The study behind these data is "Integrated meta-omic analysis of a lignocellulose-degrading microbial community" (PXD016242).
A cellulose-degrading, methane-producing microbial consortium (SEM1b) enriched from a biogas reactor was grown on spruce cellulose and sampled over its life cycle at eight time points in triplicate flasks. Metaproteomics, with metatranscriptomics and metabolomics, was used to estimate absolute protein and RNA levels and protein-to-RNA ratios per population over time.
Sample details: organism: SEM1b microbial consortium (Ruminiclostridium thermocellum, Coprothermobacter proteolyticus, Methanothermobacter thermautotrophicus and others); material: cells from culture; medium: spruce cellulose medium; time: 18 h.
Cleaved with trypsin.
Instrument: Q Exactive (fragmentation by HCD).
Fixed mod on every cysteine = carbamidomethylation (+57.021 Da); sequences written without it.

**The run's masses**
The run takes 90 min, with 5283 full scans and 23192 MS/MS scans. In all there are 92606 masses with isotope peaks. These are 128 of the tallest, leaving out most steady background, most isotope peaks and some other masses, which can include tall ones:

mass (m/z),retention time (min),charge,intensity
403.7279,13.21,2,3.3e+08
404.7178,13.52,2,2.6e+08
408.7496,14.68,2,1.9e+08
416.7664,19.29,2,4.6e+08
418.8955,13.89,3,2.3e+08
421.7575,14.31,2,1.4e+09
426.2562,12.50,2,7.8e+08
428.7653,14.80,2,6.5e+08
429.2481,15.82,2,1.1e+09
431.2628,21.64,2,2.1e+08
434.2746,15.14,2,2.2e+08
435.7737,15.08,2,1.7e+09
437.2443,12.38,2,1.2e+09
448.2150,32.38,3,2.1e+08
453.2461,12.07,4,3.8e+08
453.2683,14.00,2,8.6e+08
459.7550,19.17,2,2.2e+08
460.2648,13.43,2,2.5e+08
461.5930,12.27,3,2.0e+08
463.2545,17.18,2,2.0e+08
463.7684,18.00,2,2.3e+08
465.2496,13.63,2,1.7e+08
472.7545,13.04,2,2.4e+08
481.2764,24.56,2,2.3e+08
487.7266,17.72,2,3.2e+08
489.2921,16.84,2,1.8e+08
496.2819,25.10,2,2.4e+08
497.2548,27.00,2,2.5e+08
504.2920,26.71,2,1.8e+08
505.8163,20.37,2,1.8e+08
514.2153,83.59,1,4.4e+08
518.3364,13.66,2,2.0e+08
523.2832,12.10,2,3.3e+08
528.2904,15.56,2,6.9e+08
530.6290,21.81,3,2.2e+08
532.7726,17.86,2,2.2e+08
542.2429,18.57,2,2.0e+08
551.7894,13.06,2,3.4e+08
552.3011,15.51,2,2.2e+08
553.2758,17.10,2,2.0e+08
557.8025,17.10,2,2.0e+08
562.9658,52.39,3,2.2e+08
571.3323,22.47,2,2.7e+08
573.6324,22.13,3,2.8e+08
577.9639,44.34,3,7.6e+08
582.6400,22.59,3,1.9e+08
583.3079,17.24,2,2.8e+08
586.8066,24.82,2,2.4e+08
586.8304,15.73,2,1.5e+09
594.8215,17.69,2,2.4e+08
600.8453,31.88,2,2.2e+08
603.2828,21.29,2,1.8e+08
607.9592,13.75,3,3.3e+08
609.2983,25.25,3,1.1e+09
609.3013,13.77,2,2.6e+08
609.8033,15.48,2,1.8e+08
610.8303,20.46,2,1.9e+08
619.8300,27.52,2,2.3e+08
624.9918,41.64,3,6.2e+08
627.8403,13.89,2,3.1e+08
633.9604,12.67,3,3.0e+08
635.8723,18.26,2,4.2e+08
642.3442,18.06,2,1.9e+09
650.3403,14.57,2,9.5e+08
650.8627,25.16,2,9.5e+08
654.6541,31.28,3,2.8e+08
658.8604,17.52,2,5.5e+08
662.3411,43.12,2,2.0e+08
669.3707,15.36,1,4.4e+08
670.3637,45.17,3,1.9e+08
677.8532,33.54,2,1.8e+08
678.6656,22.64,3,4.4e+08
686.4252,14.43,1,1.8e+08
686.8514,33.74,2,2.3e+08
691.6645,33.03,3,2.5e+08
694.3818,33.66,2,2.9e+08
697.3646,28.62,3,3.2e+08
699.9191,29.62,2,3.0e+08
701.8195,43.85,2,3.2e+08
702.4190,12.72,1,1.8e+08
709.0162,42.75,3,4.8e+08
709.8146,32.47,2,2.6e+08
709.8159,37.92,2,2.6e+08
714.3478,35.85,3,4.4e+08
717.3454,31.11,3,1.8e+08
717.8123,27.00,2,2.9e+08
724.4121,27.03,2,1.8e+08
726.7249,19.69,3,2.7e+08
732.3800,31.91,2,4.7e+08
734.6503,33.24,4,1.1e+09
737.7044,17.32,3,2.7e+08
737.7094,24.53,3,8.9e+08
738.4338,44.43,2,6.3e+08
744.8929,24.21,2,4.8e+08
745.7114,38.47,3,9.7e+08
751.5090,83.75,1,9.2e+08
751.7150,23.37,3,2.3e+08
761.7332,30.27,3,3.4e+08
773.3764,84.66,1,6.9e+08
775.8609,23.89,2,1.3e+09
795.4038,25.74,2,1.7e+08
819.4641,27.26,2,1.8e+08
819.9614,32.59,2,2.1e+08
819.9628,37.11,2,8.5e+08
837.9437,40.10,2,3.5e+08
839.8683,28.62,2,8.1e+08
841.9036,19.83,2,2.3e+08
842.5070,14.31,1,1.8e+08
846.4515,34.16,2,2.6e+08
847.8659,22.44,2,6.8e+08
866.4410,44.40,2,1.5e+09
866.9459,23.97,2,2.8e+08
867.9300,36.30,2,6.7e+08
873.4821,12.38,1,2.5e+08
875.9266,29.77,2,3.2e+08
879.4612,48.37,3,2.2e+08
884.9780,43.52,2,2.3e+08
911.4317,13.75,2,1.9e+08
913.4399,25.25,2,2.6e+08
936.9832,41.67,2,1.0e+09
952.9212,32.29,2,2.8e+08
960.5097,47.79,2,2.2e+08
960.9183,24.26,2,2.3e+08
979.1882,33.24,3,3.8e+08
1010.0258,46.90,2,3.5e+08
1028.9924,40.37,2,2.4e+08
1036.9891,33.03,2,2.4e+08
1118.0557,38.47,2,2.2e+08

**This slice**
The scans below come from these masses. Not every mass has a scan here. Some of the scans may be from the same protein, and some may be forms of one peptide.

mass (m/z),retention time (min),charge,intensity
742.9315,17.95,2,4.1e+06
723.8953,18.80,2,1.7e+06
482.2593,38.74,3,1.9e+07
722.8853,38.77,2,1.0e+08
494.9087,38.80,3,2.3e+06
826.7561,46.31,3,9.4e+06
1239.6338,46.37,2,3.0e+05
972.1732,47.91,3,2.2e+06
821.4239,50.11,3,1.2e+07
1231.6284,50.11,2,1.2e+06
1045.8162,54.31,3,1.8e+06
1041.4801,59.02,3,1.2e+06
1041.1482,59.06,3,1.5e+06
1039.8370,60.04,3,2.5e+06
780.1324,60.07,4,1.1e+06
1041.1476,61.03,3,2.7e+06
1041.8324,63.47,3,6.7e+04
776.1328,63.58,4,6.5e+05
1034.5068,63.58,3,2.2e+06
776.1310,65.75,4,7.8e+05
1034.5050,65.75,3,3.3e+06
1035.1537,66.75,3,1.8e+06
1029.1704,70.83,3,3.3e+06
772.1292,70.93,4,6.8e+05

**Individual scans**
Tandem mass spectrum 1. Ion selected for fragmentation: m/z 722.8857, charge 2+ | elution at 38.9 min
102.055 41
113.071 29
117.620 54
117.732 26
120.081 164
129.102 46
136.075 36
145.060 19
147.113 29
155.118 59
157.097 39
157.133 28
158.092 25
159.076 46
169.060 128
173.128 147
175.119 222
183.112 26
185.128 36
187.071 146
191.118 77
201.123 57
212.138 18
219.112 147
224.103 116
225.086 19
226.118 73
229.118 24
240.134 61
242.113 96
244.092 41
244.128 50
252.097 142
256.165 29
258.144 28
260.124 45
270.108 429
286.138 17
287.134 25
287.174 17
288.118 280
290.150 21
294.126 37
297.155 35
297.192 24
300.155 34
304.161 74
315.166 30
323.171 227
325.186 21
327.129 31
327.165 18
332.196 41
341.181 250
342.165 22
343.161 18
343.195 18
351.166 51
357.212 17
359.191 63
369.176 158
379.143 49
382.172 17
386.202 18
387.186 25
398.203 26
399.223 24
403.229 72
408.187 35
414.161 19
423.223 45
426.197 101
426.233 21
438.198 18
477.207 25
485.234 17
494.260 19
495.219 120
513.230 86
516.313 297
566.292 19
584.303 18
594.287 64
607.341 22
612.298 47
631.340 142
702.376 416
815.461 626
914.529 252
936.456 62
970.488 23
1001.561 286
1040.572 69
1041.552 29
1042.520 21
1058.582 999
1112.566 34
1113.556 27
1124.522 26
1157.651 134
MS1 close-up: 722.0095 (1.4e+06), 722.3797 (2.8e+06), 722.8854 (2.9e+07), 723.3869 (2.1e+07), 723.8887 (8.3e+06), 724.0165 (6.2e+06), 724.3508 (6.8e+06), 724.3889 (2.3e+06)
Interpretation: EGTVGSVIADLVER, confident
Annotation: 175.12: y1; 304.16: y2; 403.23: y3; 516.31: y4; 631.34: y5; 702.38: y6; 815.46: y7; 914.53: y8; 1001.56: y9; 1058.58: y10; 1157.65: y11; 187.07: b2; 288.12: b3; 387.19: b4; 158.09: y1-NH3; 287.13: y2-NH3; 386.20: y3-NH3; 1040.57: y10-H2O; 1041.55: y10-NH3; 169.06: b2-H2O; 270.11: b3-H2O; 369.18: b4-H2O; 426.20: b5-H2O; 513.23: b6-H2O; 612.30: b7-H2O; 102.06: a1; 159.08: a2; 260.12: a3; 359.19: a4; 129.10: internal VG-CO; 145.06: internal GS; 157.10: internal VG; 157.13: internal IA-CO; 173.13: internal TV-CO; 183.11: internal TV-H2O; 185.13: internal IA; 201.12: internal TV; 226.12: internal VGS-H2O; 229.12: internal DL; 240.13: internal GTV-H2O; 244.13: internal VGS; 258.14: internal GTV; 300.16: internal IAD; 315.17: internal GTVG; 343.20: internal VGSV; 357.21: internal GSVI; 399.22: internal VIAD

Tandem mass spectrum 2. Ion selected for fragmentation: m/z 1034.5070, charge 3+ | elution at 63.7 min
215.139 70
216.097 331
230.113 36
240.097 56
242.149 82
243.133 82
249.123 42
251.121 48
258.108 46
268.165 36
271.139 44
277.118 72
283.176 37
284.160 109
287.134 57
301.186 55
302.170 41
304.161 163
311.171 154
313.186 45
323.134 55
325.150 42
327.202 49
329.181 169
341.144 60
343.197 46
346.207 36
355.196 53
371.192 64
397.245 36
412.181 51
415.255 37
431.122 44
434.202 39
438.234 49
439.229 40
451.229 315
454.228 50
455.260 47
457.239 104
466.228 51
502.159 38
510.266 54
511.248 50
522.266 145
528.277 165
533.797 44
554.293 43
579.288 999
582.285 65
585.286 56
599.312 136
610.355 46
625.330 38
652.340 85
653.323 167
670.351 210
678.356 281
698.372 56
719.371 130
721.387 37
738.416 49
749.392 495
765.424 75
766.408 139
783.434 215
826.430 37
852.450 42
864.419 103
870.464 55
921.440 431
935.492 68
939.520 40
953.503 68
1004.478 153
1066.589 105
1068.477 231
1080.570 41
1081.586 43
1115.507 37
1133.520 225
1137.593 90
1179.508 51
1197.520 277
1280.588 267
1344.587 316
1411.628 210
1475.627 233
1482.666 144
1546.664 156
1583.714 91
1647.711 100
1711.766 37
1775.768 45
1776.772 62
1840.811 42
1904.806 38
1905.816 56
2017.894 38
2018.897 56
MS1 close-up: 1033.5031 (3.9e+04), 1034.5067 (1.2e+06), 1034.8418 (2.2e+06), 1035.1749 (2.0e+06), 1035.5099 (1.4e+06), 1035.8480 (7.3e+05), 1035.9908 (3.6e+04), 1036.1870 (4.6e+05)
Interpretation: NTLQAAALSTILEQTAMFEM(ox)GDAVGAFER, confident
Annotation: 304.16: y2; 451.23: y3; 522.27: y4; 579.29: y5; 678.36: y6; 749.39: y7; 864.42: y8; 921.44: y9; 1068.48: y10; 1197.52: y11; 1344.59: y12; 1475.63: y13; 1546.66: y14; 1647.71: y15; 1775.77: y16; 1904.81: y17; 2017.89: y18; 216.10: b2; 329.18: b3; 457.24: b4; 528.28: b5; 599.31: b6; 670.35: b7; 783.43: b8; 870.46: b9; 287.13: y2-NH3; 434.20: y3-NH3; 1004.48: y10-CH4SO; 1133.52: y11-CH4SO; 1179.51: y11-H2O; 1280.59: y12-CH4SO; 1411.63: y13-CH4SO; 1482.67: y14-CH4SO; 1583.71: y15-CH4SO; 1711.77: y16-CH4SO; 1840.81: y17-CH4SO; 311.17: b3-H2O; 439.23: b4-H2O; 510.27: b5-H2O; 511.25: b5-NH3; 582.29: b6-NH3; 652.34: b7-H2O; 653.32: b7-NH3; 765.42: b8-H2O; 766.41: b8-NH3; 852.45: b9-H2O; 953.50: b10-H2O; 1066.59: b11-H2O; 301.19: a3; 215.14: internal TL; 230.11: internal QT; 240.10: internal EQ-H2O; 242.15: internal LQ; 243.13: internal LE; 249.12: internal FE-CO; 258.11: internal EQ; 271.14: internal QAA; 277.12: internal FE; 284.16: internal LST-H2O; 302.17: internal LST; 313.19: internal LQA; 327.20: internal AAAL; 343.20: internal TLQ; 371.19: internal LEQ; 415.26: internal LSTI; 1776.77: y16 iso1; 1905.82: y17 iso1; 2018.90: y18 iso1

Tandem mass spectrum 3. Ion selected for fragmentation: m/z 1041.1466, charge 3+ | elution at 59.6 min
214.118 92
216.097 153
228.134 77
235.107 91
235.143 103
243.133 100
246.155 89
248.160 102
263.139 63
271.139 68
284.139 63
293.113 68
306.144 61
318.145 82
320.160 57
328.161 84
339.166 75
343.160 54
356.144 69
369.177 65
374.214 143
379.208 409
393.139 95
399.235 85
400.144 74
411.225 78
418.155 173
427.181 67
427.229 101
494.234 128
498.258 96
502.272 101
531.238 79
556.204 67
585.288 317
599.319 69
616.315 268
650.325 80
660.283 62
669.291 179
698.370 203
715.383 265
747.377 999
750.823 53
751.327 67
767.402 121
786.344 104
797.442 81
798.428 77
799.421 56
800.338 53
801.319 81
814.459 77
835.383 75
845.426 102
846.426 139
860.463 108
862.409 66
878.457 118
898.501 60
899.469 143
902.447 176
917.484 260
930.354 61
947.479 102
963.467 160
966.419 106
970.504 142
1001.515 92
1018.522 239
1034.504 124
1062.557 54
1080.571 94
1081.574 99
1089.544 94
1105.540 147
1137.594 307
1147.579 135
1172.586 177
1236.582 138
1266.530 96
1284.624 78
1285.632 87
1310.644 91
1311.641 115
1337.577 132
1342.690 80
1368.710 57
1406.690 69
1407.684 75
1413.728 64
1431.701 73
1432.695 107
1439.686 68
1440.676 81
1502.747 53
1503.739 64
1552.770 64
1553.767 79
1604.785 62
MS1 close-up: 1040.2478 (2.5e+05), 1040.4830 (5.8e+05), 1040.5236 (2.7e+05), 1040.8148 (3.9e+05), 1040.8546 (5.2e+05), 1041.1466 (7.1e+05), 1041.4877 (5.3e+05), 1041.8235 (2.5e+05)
Interpretation: VYGTDDLAMWNAYAAAGLMAATM(ox)VNQGAAR isolated at M+2, probable
Annotation: 246.16: y2; 374.21: y4; 502.27: y5; 616.32: y6; 715.38: y7; 963.47: y9; 1034.50: y10; 1105.54: y11; 1236.58: y12; 1406.69: y14; 263.14: b2; 320.16: b3; 835.38: b8; 966.42: b9; 1337.58: b12; 899.47: y9-CH4SO; 970.50: y10-CH4SO; 1172.59: y12-CH4SO; 1342.69: y14-CH4SO; 1413.73: y15-CH4SO; 235.14: a2; 214.12: internal AAA; 271.14: internal AAAG; 306.14: internal AYA; 328.16: internal QGAA; 1407.68: y14 iso1

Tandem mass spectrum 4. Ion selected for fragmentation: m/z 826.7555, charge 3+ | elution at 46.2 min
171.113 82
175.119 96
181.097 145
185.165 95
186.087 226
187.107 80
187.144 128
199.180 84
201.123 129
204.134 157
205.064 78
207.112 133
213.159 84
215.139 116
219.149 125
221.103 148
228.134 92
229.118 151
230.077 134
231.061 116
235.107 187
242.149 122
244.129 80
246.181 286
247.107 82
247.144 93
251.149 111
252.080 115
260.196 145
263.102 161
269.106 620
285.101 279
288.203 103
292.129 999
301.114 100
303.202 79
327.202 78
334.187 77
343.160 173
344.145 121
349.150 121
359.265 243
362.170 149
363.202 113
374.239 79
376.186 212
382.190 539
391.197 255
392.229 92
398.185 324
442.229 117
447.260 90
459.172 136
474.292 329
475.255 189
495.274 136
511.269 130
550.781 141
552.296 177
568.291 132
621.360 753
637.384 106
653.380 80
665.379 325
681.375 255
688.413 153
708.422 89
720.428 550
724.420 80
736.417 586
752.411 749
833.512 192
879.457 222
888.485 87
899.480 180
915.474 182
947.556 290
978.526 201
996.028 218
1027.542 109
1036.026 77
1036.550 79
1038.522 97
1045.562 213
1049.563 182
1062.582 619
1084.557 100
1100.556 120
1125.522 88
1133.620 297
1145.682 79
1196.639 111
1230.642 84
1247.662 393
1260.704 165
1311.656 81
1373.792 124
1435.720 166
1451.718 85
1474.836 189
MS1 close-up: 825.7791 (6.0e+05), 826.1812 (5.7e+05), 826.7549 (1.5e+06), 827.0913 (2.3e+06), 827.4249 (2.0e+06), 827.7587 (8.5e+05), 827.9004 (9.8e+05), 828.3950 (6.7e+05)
Interpretation: MHLLGLAYQGM(ox)NADNLVFDLVK, confident
Annotation: 246.18: y2; 359.27: y3; 474.29: y4; 621.36: y5; 720.43: y6; 833.51: y7; 947.56: y8; 1062.58: y9; 1133.62: y10; 1247.66: y11; 1451.72: y13; 269.11: b2; 382.19: b3; 495.27: b4; 552.30: b5; 665.38: b6; 736.42: b7; 899.48: b8; 1027.54: b9; 1084.56: b10; 1045.56: y9-NH3; 1230.64: y11-NH3; 637.38: a6; 708.42: a7; 242.15: internal GLA; 301.11: internal NAD; 327.20: internal NLV; 343.16: internal DNL; 349.15: internal YQG; 362.17: internal VFD; 376.19: internal FDL; 442.23: internal DNLV; 475.26: internal LVFD

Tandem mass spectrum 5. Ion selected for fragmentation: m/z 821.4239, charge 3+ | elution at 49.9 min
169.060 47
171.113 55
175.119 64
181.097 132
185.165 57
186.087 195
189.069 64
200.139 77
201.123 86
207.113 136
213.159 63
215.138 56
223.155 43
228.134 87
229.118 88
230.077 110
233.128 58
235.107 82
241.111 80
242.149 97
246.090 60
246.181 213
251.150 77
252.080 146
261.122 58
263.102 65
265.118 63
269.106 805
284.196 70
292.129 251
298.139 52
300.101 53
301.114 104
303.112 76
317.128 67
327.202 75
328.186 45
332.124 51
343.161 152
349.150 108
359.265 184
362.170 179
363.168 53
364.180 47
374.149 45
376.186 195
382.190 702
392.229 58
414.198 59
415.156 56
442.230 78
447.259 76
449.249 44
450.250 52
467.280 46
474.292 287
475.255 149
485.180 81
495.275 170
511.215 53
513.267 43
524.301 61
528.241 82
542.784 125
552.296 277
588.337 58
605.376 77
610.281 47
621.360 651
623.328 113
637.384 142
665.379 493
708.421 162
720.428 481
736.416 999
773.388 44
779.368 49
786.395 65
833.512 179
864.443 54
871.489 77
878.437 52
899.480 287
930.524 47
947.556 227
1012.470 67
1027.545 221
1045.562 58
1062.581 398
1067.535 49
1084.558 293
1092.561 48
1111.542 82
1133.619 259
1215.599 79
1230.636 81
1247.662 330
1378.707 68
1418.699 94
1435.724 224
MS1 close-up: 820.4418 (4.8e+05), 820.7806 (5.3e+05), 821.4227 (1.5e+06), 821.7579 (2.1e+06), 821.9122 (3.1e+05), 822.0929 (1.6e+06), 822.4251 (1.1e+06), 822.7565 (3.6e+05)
Against scan 4, the neutral mass is about 15.99 Da lighter. Shared peaks include scan 4's y4, y5, y6, y7, y8, y9, y10 and y11. Moved by the same mass: scan 4's y13 to 1435.72.
Interpretation: MHLLGLAYQGMNADNLVFDLVK, confident
Annotation: 246.18: y2; 359.27: y3; 474.29: y4; 621.36: y5; 720.43: y6; 833.51: y7; 947.56: y8; 1062.58: y9; 1133.62: y10; 1247.66: y11; 1378.71: y12; 1435.72: y13; 269.11: b2; 382.19: b3; 495.28: b4; 552.30: b5; 665.38: b6; 736.42: b7; 899.48: b8; 1027.55: b9; 1084.56: b10; 542.78: b10 2+; 1215.60: b11; 930.52: y8-NH3; 1045.56: y9-NH3; 1230.64: y11-NH3; 1418.70: y13-NH3; 773.39: y14-H2O 2+; 364.18: b3-H2O; 1067.54: b10-NH3; 241.11: a2; 467.28: a4; 524.30: a5; 637.38: a6; 708.42: a7; 871.49: a8; 171.11: internal LG; 185.17: internal LV-CO; 186.09: internal QG; 189.07: internal GM; 200.14: internal NL-CO; 201.12: internal DL-CO; 207.11: internal AY-CO; 213.16: internal LV; 223.16: internal HL-CO; 228.13: internal NL; 229.12: internal DL; 230.08: internal DN; 235.11: internal AY; 242.15: internal GLA; 246.09: internal MN; 251.15: internal HL; 263.10: internal FD; 284.20: internal LLG; 292.13: internal YQ; 301.11: internal NAD; 303.11: internal GMN; 317.13: internal QGM; 327.20: internal NLV; 328.19: internal DLV; 343.16: internal DNL; 349.15: internal YQG; 362.17: internal VFD; 363.17: internal AYQ; 374.15: internal GMNA; 376.19: internal FDL; 414.20: internal ADNL; 415.16: internal NADN; 442.23: internal DNLV; 475.26: internal LVFD

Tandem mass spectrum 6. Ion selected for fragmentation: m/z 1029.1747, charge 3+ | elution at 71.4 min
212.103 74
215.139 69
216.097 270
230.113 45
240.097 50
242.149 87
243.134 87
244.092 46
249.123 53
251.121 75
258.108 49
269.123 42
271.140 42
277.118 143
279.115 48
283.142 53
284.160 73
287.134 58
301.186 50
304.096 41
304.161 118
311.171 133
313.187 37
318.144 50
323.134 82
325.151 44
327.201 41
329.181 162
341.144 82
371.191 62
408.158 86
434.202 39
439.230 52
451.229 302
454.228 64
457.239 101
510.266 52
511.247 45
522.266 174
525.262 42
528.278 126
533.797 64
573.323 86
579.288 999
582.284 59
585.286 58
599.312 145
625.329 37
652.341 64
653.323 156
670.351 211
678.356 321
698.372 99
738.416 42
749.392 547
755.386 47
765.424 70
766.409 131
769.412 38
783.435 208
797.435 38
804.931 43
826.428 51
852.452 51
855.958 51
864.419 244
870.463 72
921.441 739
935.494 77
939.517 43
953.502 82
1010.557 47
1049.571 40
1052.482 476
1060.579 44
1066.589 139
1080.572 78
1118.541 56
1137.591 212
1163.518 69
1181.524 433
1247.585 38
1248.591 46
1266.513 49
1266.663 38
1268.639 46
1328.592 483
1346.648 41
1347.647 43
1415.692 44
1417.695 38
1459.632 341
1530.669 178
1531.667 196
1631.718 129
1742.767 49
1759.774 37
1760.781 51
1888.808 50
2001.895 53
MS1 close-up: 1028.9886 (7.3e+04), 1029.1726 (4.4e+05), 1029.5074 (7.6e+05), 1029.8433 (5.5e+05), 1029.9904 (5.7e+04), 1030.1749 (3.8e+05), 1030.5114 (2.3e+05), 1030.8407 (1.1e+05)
Against scan 2, the neutral mass is about 16.00 Da lighter. The peaks in common include scan 2's y2, y3, y4, y5, y6, y7, y8 and y9. Shifted by that mass: scan 2's y10 to 1052.48, y11 to 1181.52, y12 to 1328.59, y13 to 1459.63, y14 to 1530.67.
Interpretation: NTLQAAALSTILEQTAMFEMGDAVGAFER, confident
Annotation: 304.16: y2; 451.23: y3; 522.27: y4; 579.29: y5; 678.36: y6; 749.39: y7; 864.42: y8; 921.44: y9; 1052.48: y10; 1181.52: y11; 1328.59: y12; 1459.63: y13; 1530.67: y14; 1631.72: y15; 1759.77: y16; 1888.81: y17; 2001.90: y18; 216.10: b2; 329.18: b3; 457.24: b4; 528.28: b5; 599.31: b6; 670.35: b7; 783.44: b8; 870.46: b9; 287.13: y2-NH3; 434.20: y3-NH3; 1163.52: y11-H2O; 311.17: b3-H2O; 439.23: b4-H2O; 510.27: b5-H2O; 511.25: b5-NH3; 582.28: b6-NH3; 652.34: b7-H2O; 653.32: b7-NH3; 765.42: b8-H2O; 766.41: b8-NH3; 852.45: b9-H2O; 953.50: b10-H2O; 1066.59: b11-H2O; 301.19: a3; 212.10: internal QT-H2O; 215.14: internal TL; 230.11: internal QT; 240.10: internal EQ-H2O; 242.15: internal LQ; 243.13: internal LE; 244.09: internal GDA; 249.12: internal FE-CO; 251.12: internal MF-CO; 258.11: internal EQ; 271.14: internal QAA; 277.12: internal FE; 279.12: internal MF; 304.10: internal MGD; 313.19: internal LQA; 327.20: internal AAAL; 371.19: internal LEQ; 408.16: internal MFE; 1531.67: y14 iso1; 1760.78: y16 iso1

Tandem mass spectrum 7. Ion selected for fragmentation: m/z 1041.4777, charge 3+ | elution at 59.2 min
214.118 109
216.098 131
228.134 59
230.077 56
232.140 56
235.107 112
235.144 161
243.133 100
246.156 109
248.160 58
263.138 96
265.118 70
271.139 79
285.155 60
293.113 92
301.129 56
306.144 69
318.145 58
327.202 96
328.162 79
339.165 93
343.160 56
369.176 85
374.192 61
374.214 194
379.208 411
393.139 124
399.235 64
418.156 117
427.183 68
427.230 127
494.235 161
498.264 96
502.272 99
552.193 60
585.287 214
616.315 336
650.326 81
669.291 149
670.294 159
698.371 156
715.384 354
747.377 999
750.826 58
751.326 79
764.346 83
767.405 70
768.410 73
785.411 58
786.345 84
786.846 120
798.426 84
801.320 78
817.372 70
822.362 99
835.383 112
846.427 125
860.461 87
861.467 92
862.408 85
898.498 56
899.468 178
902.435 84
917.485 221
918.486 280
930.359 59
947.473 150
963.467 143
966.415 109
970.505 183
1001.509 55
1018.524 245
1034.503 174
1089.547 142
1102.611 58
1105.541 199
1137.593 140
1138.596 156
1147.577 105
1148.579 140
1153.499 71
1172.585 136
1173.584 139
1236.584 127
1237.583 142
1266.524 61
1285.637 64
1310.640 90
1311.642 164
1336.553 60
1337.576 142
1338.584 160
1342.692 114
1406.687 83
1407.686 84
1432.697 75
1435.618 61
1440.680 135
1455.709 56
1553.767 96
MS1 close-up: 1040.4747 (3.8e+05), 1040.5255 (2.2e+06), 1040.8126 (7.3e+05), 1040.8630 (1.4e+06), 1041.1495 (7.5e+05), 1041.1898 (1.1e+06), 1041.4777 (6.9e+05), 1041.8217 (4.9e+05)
Interpretation: VYGTDDLAMWNAYAAAGLM(ox)AATMVNQGAAR isolated at M+3, possible or VYGTDDLAMWNAYAAAGLMAATM(ox)VNQGAAR isolated at M+3, unlikely or VYGTDDLAMWN(deam)AYAAAGLM(ox)AATMVNQGAAR isolated at M+2, unlikely
Annotation for the first candidate: 246.16: y2; 374.21: y4; 502.27: y5; 616.32: y6; 715.38: y7; 846.43: y8; 947.47: y9; 1089.55: y11; 1236.58: y12; 1406.69: y14; 263.14: b2; 764.35: b7; 835.38: b8; 966.42: b9; 1337.58: b12; 1172.59: y12-CH4SO; 1342.69: y14-CH4SO; 817.37: b8-H2O; 235.14: a2; 214.12: internal AAA; 271.14: internal AAAG; 306.14: internal AYA; 328.16: internal QGAA; 1173.58: y12-CH4SO iso1; 1237.58: y12 iso1; 1338.58: b12 iso1; 1407.69: y14 iso1

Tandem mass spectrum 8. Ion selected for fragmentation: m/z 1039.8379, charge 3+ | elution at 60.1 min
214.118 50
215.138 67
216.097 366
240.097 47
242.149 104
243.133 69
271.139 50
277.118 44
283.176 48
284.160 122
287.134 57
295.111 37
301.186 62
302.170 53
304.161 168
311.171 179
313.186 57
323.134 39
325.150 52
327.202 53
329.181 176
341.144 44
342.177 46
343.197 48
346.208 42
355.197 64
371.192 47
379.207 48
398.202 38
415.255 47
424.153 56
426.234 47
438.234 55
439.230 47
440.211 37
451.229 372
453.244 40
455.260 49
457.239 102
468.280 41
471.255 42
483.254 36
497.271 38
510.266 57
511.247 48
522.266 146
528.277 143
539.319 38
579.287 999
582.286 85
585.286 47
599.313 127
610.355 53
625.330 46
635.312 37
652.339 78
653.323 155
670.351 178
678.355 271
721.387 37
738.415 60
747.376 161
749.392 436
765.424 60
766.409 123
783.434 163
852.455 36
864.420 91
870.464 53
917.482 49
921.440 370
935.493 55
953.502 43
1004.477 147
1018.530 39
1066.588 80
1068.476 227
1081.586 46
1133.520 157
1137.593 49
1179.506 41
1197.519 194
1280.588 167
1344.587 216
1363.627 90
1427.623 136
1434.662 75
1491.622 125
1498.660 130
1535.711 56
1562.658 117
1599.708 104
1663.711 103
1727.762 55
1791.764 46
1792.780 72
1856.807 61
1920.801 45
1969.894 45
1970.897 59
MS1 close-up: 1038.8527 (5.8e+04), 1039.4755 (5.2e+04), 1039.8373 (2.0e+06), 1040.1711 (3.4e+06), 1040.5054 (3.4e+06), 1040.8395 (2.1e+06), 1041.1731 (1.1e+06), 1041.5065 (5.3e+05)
Compared with scan 2, this peptide measures about 15.99 Da heavier. Recurring here: scan 2's y5, y6, y7, y8, y9, y10, y11 and y12. Moved by the same mass: that scan's y13 to 1491.62, y14 to 1562.66, y15 to 1663.71, y16 to 1791.76, y17 to 1920.80.
Interpretation: NTLQAAALSTILEQTAM(ox)FEM(ox)GDAVGAFER, confident
Annotation: 304.16: y2; 451.23: y3; 522.27: y4; 579.29: y5; 678.36: y6; 749.39: y7; 864.42: y8; 921.44: y9; 1068.48: y10; 1197.52: y11; 1344.59: y12; 1491.62: y13; 1562.66: y14; 1663.71: y15; 1791.76: y16; 1920.80: y17; 216.10: b2; 329.18: b3; 457.24: b4; 528.28: b5; 599.31: b6; 670.35: b7; 783.43: b8; 870.46: b9; 287.13: y2-NH3; 1004.48: y10-CH4SO; 1133.52: y11-CH4SO; 1179.51: y11-H2O; 1280.59: y12-CH4SO; 1427.62: y13-CH4SO; 1498.66: y14-CH4SO; 1599.71: y15-CH4SO; 1727.76: y16-CH4SO; 1856.81: y17-CH4SO; 1969.89: y18-CH4SO; 311.17: b3-H2O; 439.23: b4-H2O; 440.21: b4-NH3; 510.27: b5-H2O; 511.25: b5-NH3; 582.29: b6-NH3; 652.34: b7-H2O; 653.32: b7-NH3; 765.42: b8-H2O; 766.41: b8-NH3; 852.46: b9-H2O; 953.50: b10-H2O; 1066.59: b11-H2O; 301.19: a3; 214.12: internal AAA; 215.14: internal TL; 242.15: internal LQ; 243.13: internal LE; 271.14: internal QAA; 277.12: internal FE; 284.16: internal LST-H2O; 295.11: internal M(ox)F; 302.17: internal LST; 313.19: internal LQA; 327.20: internal AAAL; 342.18: internal QAAA; 343.20: internal TLQ; 371.19: internal LEQ; 415.26: internal LSTI; 424.15: internal M(ox)FE; 1792.78: y16 iso1; 1970.90: y18-CH4SO iso1

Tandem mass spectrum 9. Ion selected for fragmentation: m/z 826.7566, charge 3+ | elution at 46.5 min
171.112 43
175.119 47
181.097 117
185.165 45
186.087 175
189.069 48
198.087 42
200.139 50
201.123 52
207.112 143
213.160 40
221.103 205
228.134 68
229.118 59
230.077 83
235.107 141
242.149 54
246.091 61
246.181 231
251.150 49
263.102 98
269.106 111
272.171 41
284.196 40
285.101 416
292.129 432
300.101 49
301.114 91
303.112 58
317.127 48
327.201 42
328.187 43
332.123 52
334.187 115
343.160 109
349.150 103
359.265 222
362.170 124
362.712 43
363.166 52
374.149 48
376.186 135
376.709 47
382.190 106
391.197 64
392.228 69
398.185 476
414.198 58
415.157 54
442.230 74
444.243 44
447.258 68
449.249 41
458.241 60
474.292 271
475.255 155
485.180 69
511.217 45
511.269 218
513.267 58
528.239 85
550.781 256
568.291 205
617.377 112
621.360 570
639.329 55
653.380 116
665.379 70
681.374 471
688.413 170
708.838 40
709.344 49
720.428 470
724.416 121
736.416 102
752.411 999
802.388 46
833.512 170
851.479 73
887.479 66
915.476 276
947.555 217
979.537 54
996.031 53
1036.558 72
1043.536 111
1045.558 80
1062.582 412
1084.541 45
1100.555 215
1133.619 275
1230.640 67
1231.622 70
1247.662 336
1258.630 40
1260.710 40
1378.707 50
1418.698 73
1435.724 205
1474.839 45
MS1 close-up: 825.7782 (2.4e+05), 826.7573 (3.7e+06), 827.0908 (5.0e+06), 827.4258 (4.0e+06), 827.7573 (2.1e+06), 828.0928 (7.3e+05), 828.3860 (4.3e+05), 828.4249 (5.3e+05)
Same precursor as scan 4 and at about the same time. A modification may sit on another residue here, which would move the fragments between the two sites. Shared peaks include that scan's y4, y5, y6, y7, y8, y9, y10 and y11.
Interpretation: M(ox)HLLGLAYQGMNADNLVFDLVK, confident
Annotation: 246.18: y2; 359.27: y3; 474.29: y4; 621.36: y5; 720.43: y6; 833.51: y7; 947.56: y8; 1062.58: y9; 1133.62: y10; 1247.66: y11; 1378.71: y12; 1435.72: y13; 285.10: b2; 398.19: b3; 511.27: b4; 568.29: b5; 681.37: b6; 752.41: b7; 376.71: b7 2+; 915.48: b8; 458.24: b8 2+; 1043.54: b9; 1100.56: b10; 550.78: b10 2+; 708.84: b13 2+; 1045.56: y9-NH3; 1230.64: y11-NH3; 1418.70: y13-NH3; 221.10: b2-CH4SO; 334.19: b3-CH4SO; 617.38: b6-CH4SO; 688.41: b7-CH4SO; 851.48: b8-CH4SO; 979.54: b9-CH4SO; 513.27: b9-H2O 2+; 1036.56: b10-CH4SO; 653.38: a6; 724.42: a7; 887.48: a8; 171.11: internal LG; 185.17: internal LV-CO; 186.09: internal QG; 189.07: internal GM; 200.14: internal NL-CO; 201.12: internal DL-CO; 207.11: internal AY-CO; 213.16: internal LV; 228.13: internal NL; 229.12: internal DL; 230.08: internal DN; 235.11: internal AY; 242.15: internal GLA; 246.09: internal MN; 251.15: internal HL; 263.10: internal FD; 284.20: internal LLG; 292.13: internal YQ; 301.11: internal NAD; 303.11: internal GMN; 317.13: internal QGM; 327.20: internal NLV; 328.19: internal DLV; 343.16: internal DNL; 349.15: internal YQG; 362.17: internal VFD; 363.17: internal AYQ; 374.15: internal GMNA; 376.19: internal FDL; 414.20: internal ADNL; 415.16: internal NADN; 442.23: internal DNLV; 475.26: internal LVFD; 709.34: b13 2+ iso1

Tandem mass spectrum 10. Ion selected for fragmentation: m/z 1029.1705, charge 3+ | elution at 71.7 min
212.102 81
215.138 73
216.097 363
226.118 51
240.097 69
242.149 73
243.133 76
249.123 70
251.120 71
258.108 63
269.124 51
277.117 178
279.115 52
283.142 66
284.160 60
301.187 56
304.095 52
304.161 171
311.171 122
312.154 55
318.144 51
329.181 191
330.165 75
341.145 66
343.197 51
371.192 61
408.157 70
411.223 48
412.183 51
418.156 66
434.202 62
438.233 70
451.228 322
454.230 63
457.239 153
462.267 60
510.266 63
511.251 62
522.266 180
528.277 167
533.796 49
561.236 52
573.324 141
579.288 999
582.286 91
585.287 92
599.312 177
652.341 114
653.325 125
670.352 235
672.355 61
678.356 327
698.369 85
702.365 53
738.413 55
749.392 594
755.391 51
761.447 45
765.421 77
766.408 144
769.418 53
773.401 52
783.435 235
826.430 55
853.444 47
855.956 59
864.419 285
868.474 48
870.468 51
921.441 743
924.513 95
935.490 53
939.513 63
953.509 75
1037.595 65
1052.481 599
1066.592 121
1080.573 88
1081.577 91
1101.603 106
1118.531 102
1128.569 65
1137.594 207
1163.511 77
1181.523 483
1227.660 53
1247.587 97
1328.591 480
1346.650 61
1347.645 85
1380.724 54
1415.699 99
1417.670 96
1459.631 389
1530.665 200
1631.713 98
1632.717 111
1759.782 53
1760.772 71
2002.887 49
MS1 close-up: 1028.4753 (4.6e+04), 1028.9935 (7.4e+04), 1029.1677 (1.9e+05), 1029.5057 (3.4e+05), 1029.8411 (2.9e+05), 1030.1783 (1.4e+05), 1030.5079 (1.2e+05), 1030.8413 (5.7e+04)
Same precursor as scan 6 and at about the same time. Recurring here: scan 6's y9, y10, y11, y12, y13, y14, y15 and y16.
Interpretation: NTLQAAALSTILEQTAMFEMGDAVGAFER, confident
Annotation: 304.16: y2; 451.23: y3; 226.12: y3 2+; 522.27: y4; 579.29: y5; 678.36: y6; 749.39: y7; 864.42: y8; 921.44: y9; 1052.48: y10; 1181.52: y11; 1328.59: y12; 1459.63: y13; 1530.67: y14; 1631.71: y15; 1759.78: y16; 216.10: b2; 329.18: b3; 457.24: b4; 528.28: b5; 599.31: b6; 670.35: b7; 783.44: b8; 870.47: b9; 434.20: y3-NH3; 1163.51: y11-H2O; 311.17: b3-H2O; 312.15: b3-NH3; 510.27: b5-H2O; 511.25: b5-NH3; 582.29: b6-NH3; 652.34: b7-H2O; 653.33: b7-NH3; 765.42: b8-H2O; 766.41: b8-NH3; 853.44: b9-NH3; 953.51: b10-H2O; 1066.59: b11-H2O; 301.19: a3; 215.14: internal TL; 240.10: internal EQ-H2O; 242.15: internal LQ; 243.13: internal LE; 249.12: internal FE-CO; 251.12: internal MF-CO; 258.11: internal EQ; 277.12: internal FE; 279.12: internal MF; 304.10: internal MGD; 343.20: internal TLQ; 371.19: internal LEQ; 408.16: internal MFE; 1632.72: y15 iso1; 1760.77: y16 iso1

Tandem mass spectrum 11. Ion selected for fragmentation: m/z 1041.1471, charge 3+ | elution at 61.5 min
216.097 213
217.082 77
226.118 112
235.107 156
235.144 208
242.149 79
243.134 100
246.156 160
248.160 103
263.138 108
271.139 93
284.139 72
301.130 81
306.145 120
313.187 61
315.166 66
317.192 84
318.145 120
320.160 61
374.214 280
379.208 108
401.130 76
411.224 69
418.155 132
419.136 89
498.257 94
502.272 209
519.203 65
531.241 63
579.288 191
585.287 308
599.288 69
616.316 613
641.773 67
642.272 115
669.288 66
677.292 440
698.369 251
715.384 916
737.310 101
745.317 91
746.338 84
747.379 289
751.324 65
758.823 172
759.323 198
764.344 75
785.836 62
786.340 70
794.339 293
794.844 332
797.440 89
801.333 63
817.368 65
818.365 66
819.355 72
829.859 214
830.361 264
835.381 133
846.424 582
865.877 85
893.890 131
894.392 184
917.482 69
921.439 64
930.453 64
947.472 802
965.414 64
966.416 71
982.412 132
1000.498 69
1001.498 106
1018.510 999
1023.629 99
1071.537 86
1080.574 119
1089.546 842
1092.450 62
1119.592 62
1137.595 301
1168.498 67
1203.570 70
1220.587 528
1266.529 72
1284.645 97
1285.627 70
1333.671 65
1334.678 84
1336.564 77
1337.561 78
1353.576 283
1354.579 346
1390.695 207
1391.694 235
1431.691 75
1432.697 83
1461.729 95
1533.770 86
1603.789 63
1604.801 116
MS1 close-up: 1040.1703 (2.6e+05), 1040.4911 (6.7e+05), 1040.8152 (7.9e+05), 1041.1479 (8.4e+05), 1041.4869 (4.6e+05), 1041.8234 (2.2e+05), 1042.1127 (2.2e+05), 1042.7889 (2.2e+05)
Interpretation: VYGTDDLAM(ox)WNAYAAAGLMAATMVNQGAAR isolated at M+2, probable or VYGTDDLAMW(ox)NAYAAAGLMAATMVNQGAAR isolated at M+2, unlikely
Localization is not certain.
Annotation for the first candidate: 246.16: y2; 317.19: y3; 374.21: y4; 502.27: y5; 616.32: y6; 715.38: y7; 846.42: y8; 947.47: y9; 1018.51: y10; 1089.55: y11; 1220.59: y12; 1333.67: y13; 1390.70: y14; 1461.73: y15; 1603.79: y17; 263.14: b2; 320.16: b3; 764.34: b7; 835.38: b8; 982.41: b9; 1168.50: b10; 1353.58: b12; 599.29: y6-NH3; 930.45: y9-NH3; 1000.50: y10-H2O; 1071.54: y11-H2O; 1203.57: y12-NH3; 746.34: b7-H2O; 817.37: b8-H2O; 235.14: a2; 217.08: internal TD; 235.11: internal AY; 242.15: internal AGL; 271.14: internal AAAG; 301.13: internal WN; 306.15: internal AYA; 313.19: internal AAGL; 519.20: internal AM(ox)WN; 818.37: b8-H2O iso1; 1001.50: y10-H2O iso1; 1334.68: y13 iso1; 1354.58: b12 iso1; 1391.69: y14 iso1; 1604.80: y17 iso1

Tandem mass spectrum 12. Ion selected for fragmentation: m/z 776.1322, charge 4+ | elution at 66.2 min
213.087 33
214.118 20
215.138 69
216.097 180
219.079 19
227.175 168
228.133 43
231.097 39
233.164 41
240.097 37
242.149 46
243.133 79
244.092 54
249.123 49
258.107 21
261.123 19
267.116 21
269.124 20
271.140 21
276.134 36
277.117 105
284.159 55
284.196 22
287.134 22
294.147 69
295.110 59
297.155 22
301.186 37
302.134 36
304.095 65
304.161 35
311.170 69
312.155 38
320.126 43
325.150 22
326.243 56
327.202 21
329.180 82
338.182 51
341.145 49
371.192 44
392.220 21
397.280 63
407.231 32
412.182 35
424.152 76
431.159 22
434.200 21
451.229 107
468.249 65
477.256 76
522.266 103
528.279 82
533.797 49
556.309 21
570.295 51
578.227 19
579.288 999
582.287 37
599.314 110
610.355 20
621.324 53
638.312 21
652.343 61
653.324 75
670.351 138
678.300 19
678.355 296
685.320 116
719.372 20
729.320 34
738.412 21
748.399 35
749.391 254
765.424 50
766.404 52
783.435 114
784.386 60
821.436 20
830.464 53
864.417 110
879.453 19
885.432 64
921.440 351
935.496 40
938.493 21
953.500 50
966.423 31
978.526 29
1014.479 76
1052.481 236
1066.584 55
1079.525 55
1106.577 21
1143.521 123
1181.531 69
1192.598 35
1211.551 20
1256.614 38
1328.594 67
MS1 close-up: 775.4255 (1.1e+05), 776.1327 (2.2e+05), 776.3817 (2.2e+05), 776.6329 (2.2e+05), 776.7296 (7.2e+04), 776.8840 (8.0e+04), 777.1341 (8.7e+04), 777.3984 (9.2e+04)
The same neutral mass as scan 2, at another charge, but 3 min later. A modification may sit on another residue here, which would move the fragments between the two sites. Recurring here: scan 2's y2, y3, y4, y5, y6, y7, y8 and y9.
Interpretation: NTLQAAALSTILEQTAM(ox)FEMGDAVGAFER, confident
Annotation: 304.16: y2; 451.23: y3; 522.27: y4; 579.29: y5; 678.36: y6; 749.39: y7; 864.42: y8; 921.44: y9; 1052.48: y10; 1181.53: y11; 1328.59: y12; 216.10: b2; 329.18: b3; 528.28: b5; 599.31: b6; 670.35: b7; 783.44: b8; 287.13: y2-NH3; 434.20: y3-NH3; 311.17: b3-H2O; 312.16: b3-NH3; 582.29: b6-NH3; 652.34: b7-H2O; 653.32: b7-NH3; 765.42: b8-H2O; 766.40: b8-NH3; 953.50: b10-H2O; 1066.58: b11-H2O; 301.19: a3; 214.12: internal AAA; 215.14: internal TL; 219.08: internal AM(ox); 227.18: internal IL; 228.13: internal AVG; 240.10: internal EQ-H2O; 242.15: internal LQ; 243.13: internal LE; 244.09: internal GDA; 249.12: internal FE-CO; 258.11: internal EQ; 267.12: internal M(ox)F-CO; 271.14: internal QAA; 276.13: internal GAF; 277.12: internal FE; 295.11: internal M(ox)F; 304.10: internal MGD; 320.13: internal TAM(ox); 327.20: internal AAAL; 371.19: internal LEQ; 424.15: internal M(ox)FE

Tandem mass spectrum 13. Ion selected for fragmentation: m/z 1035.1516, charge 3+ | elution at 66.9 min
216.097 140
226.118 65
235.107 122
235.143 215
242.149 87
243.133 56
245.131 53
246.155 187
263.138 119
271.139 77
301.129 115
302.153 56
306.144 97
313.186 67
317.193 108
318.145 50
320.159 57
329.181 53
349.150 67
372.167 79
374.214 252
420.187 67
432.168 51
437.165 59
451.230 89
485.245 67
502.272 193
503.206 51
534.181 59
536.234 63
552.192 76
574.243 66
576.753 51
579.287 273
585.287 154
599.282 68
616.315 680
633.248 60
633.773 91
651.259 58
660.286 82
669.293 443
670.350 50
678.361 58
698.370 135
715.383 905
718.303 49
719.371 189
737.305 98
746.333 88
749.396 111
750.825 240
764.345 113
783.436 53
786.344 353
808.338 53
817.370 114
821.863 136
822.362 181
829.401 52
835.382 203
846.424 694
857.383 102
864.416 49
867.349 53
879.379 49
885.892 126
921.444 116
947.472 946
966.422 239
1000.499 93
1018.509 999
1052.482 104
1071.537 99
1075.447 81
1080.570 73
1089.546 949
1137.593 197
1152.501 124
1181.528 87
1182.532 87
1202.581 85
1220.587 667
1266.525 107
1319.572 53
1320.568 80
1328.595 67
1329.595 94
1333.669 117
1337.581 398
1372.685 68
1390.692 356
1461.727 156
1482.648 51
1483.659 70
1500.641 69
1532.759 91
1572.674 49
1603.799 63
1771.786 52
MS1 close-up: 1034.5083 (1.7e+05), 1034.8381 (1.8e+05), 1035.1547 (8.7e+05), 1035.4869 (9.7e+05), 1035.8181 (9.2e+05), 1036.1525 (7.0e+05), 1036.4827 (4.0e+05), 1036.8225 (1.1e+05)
Interpretation: VYGTDDLAMWNAYAAAGLMAATMVNQGAAR, confident
Annotation: 246.16: y2; 317.19: y3; 374.21: y4; 502.27: y5; 616.32: y6; 715.38: y7; 846.42: y8; 947.47: y9; 1018.51: y10; 1089.55: y11; 1220.59: y12; 1333.67: y13; 1390.69: y14; 1461.73: y15; 1532.76: y16; 1603.80: y17; 263.14: b2; 320.16: b3; 536.23: b5; 651.26: b6; 764.35: b7; 835.38: b8; 966.42: b9; 1152.50: b10; 1337.58: b12; 1500.64: b13; 485.25: y5-NH3; 829.40: y8-NH3; 1000.50: y10-H2O; 1071.54: y11-H2O; 1202.58: y12-H2O; 1372.69: y14-H2O; 245.13: b2-H2O; 302.15: b3-H2O; 633.25: b6-H2O; 746.33: b7-H2O; 817.37: b8-H2O; 1319.57: b12-H2O; 235.14: a2; 235.11: internal AY; 242.15: internal AGL; 271.14: internal AAAG; 301.13: internal WN; 306.14: internal AYA; 313.19: internal AAGL; 349.15: internal NAY; 372.17: internal WNA; 420.19: internal NAYA; 432.17: internal MWN; 437.17: internal YGTD; 503.21: internal AMWN; 1320.57: b12-H2O iso1

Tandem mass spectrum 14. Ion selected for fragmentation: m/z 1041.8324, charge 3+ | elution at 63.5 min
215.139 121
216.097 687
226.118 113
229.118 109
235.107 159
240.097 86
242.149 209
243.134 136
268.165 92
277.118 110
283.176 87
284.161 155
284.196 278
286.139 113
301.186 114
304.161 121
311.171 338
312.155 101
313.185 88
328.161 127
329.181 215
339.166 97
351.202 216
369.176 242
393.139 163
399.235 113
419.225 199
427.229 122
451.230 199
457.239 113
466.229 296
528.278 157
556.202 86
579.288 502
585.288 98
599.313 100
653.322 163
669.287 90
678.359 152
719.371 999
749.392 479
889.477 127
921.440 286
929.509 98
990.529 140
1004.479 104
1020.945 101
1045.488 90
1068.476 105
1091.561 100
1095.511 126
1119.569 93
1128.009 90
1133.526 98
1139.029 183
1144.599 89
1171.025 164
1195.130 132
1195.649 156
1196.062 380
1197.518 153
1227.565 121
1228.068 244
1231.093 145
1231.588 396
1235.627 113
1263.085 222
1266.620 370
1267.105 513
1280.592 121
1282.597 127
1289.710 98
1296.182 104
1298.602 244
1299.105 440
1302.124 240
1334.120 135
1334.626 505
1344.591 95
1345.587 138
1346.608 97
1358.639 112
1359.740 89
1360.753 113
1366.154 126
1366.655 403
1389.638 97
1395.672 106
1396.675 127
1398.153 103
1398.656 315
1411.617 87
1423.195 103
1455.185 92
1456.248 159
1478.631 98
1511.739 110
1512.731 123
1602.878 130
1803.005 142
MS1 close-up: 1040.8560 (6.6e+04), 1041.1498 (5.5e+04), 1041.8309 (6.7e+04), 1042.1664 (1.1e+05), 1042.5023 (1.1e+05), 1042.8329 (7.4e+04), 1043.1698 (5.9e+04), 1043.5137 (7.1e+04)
Relative to scan 8, the neutral mass is about 5.98 Da heavier. Shared peaks include scan 8's y3, y5, y6, y7, y9, y10, y11 and y12.
Interpretation: NTLQAAALSTILEQTAMFEM(ox)GDAVGAFER and a sodium ion in place of a proton (+21.982 Da), position not fixed by the fragments, probable
Annotation: 304.16: y2; 451.23: y3; 226.12: y3 2+; 579.29: y5; 678.36: y6; 749.39: y7; 921.44: y9; 1068.48: y10; 1197.52: y11; 1344.59: y12; 1171.03: y21 2+; 1227.57: y22 2+; 1263.09: y23 2+; 1298.60: y24 2+; 1334.12: y25 2+; 1398.15: y26 2+; 216.10: b2; 329.18: b3; 457.24: b4; 528.28: b5; 599.31: b6; 1004.48: y10-CH4SO; 1133.53: y11-CH4SO; 1280.59: y12-CH4SO; 1139.03: y21-CH4SO 2+; 1231.09: y23-CH4SO 2+; 1302.12: y25-CH4SO 2+; 1366.15: y26-CH4SO 2+; 1389.64: y26-NH3 2+; 311.17: b3-H2O; 312.16: b3-NH3; 653.32: b7-NH3; 301.19: a3; 286.14: internal DAV; 313.19: internal LQA; 1228.07: y22 2+ iso1; 1231.59: y23-CH4SO 2+ iso1; 1299.11: y24 2+ iso1; 1345.59: y12 iso1; 1398.66: y26 2+ iso1

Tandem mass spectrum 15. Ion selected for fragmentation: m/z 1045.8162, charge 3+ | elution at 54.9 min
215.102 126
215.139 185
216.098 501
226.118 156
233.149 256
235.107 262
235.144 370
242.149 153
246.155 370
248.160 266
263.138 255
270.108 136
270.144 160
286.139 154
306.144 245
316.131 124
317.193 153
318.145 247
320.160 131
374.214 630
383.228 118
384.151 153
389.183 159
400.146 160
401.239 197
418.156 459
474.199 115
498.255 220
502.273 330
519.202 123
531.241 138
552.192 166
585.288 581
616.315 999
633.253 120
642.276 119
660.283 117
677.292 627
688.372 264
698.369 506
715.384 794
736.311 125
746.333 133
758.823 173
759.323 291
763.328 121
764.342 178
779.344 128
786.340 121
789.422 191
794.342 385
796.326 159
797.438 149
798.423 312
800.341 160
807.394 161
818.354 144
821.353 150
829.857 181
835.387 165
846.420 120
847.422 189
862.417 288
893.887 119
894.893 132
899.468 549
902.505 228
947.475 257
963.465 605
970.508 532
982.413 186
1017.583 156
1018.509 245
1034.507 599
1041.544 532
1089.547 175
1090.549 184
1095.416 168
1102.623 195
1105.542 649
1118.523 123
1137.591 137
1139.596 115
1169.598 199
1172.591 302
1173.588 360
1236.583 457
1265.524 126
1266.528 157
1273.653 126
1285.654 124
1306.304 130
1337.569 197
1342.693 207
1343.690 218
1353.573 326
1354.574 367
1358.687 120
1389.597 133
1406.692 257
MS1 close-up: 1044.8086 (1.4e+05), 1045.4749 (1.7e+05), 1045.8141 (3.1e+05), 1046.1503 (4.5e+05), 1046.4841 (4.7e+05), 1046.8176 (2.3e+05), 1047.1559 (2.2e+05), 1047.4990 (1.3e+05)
Relative to scan 13, the neutral mass is about 31.99 Da heavier. The peaks in common include that scan's b7, b8, y2, y3, y4, y5, y6 and y7.
Interpretation: VYGTDDLAM(ox)WNAYAAAGLMAATM(ox)VNQGAAR, confident
Annotation: 246.16: y2; 317.19: y3; 374.21: y4; 502.27: y5; 616.32: y6; 715.38: y7; 862.42: y8; 963.47: y9; 1034.51: y10; 1105.54: y11; 1236.58: y12; 1406.69: y14; 263.14: b2; 320.16: b3; 764.34: b7; 835.39: b8; 982.41: b9; 1353.57: b12; 798.42: y8-CH4SO; 899.47: y9-CH4SO; 970.51: y10-CH4SO; 1041.54: y11-CH4SO; 1342.69: y14-CH4SO; 633.25: b6-H2O; 746.33: b7-H2O; 235.14: a2; 242.15: internal AGL; 306.14: internal AYA; 519.20: internal AM(ox)WN; 1343.69: y14-CH4SO iso1; 1354.57: b12 iso1

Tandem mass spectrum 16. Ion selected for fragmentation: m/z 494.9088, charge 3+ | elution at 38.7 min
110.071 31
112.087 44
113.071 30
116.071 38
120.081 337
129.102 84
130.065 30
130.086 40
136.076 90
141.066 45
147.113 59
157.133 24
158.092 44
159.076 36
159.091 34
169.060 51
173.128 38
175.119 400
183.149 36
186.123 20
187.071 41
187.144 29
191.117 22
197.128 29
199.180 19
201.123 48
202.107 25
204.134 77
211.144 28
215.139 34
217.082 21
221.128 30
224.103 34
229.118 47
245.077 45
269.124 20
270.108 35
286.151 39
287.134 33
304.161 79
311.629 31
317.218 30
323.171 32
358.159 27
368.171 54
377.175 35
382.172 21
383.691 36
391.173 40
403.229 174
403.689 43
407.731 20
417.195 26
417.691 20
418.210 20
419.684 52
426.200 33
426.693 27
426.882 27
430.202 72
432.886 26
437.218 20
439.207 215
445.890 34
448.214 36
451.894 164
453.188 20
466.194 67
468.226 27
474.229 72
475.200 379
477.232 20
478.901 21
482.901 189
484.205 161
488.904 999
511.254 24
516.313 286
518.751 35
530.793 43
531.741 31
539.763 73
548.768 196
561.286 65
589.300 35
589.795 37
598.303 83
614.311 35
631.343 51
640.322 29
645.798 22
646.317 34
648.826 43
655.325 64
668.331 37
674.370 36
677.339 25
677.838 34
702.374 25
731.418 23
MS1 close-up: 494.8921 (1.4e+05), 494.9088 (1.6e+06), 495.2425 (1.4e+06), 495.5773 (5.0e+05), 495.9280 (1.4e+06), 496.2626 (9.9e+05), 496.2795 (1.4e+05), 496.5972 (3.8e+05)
Interpretation: none found

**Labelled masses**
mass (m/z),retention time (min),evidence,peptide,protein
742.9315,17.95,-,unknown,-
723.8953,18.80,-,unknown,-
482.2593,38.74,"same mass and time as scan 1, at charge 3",EGTVGSVIADLVER,mcrB
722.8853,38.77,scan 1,EGTVGSVIADLVER,mcrB
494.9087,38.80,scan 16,unknown,-
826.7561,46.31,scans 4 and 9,M(ox)HLLGLAYQGMNADNLVFDLVK,mcrB
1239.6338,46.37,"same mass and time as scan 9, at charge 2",M(ox)HLLGLAYQGMNADNLVFDLVK,mcrB
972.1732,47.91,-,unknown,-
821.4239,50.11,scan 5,MHLLGLAYQGMNADNLVFDLVK,mcrB
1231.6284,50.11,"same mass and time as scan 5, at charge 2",MHLLGLAYQGMNADNLVFDLVK,mcrB
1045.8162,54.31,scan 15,VYGTDDLAM(ox)WNAYAAAGLMAATM(ox)VNQGAAR,mcrB
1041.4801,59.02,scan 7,VYGTDDLAMWNAYAAAGLM(ox)AATMVNQGAAR isolated at M+3 (modification uncertain),mcrB
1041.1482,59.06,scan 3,VYGTDDLAMWNAYAAAGLMAATM(ox)VNQGAAR isolated at M+2,mcrB
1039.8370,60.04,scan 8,NTLQAAALSTILEQTAM(ox)FEM(ox)GDAVGAFER,mcrB
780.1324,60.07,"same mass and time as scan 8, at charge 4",NTLQAAALSTILEQTAM(ox)FEM(ox)GDAVGAFER,mcrB
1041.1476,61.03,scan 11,VYGTDDLAM(ox)WNAYAAAGLMAATMVNQGAAR isolated at M+2 (site uncertain),mcrB
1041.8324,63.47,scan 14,"NTLQAAALSTILEQTAMFEM(ox)GDAVGAFER, carrying a sodium ion in place of a proton (+21.982 Da) at an undetermined site",mcrB
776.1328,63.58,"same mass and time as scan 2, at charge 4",NTLQAAALSTILEQTAMFEM(ox)GDAVGAFER,mcrB
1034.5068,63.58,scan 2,NTLQAAALSTILEQTAMFEM(ox)GDAVGAFER,mcrB
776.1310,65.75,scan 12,NTLQAAALSTILEQTAM(ox)FEMGDAVGAFER,mcrB
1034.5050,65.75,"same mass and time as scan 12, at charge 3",NTLQAAALSTILEQTAM(ox)FEMGDAVGAFER,mcrB
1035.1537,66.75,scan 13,VYGTDDLAMWNAYAAAGLMAATMVNQGAAR,mcrB
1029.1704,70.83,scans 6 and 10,NTLQAAALSTILEQTAMFEMGDAVGAFER,mcrB
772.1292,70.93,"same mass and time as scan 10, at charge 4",NTLQAAALSTILEQTAMFEMGDAVGAFER,mcrB

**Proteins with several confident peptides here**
- Scans 1, 2, 3, 4, 5, 6, 7, 8, 9, 10, 11, 12, 13, 14 and 15: 4 peptides of Methyl-coenzyme M reductase I subunit beta (mcrB, O27236, Methanothermobacter thermautotrophicus). These scans cover residues 207-257, 262-275 and 293-322 of its 443 residues.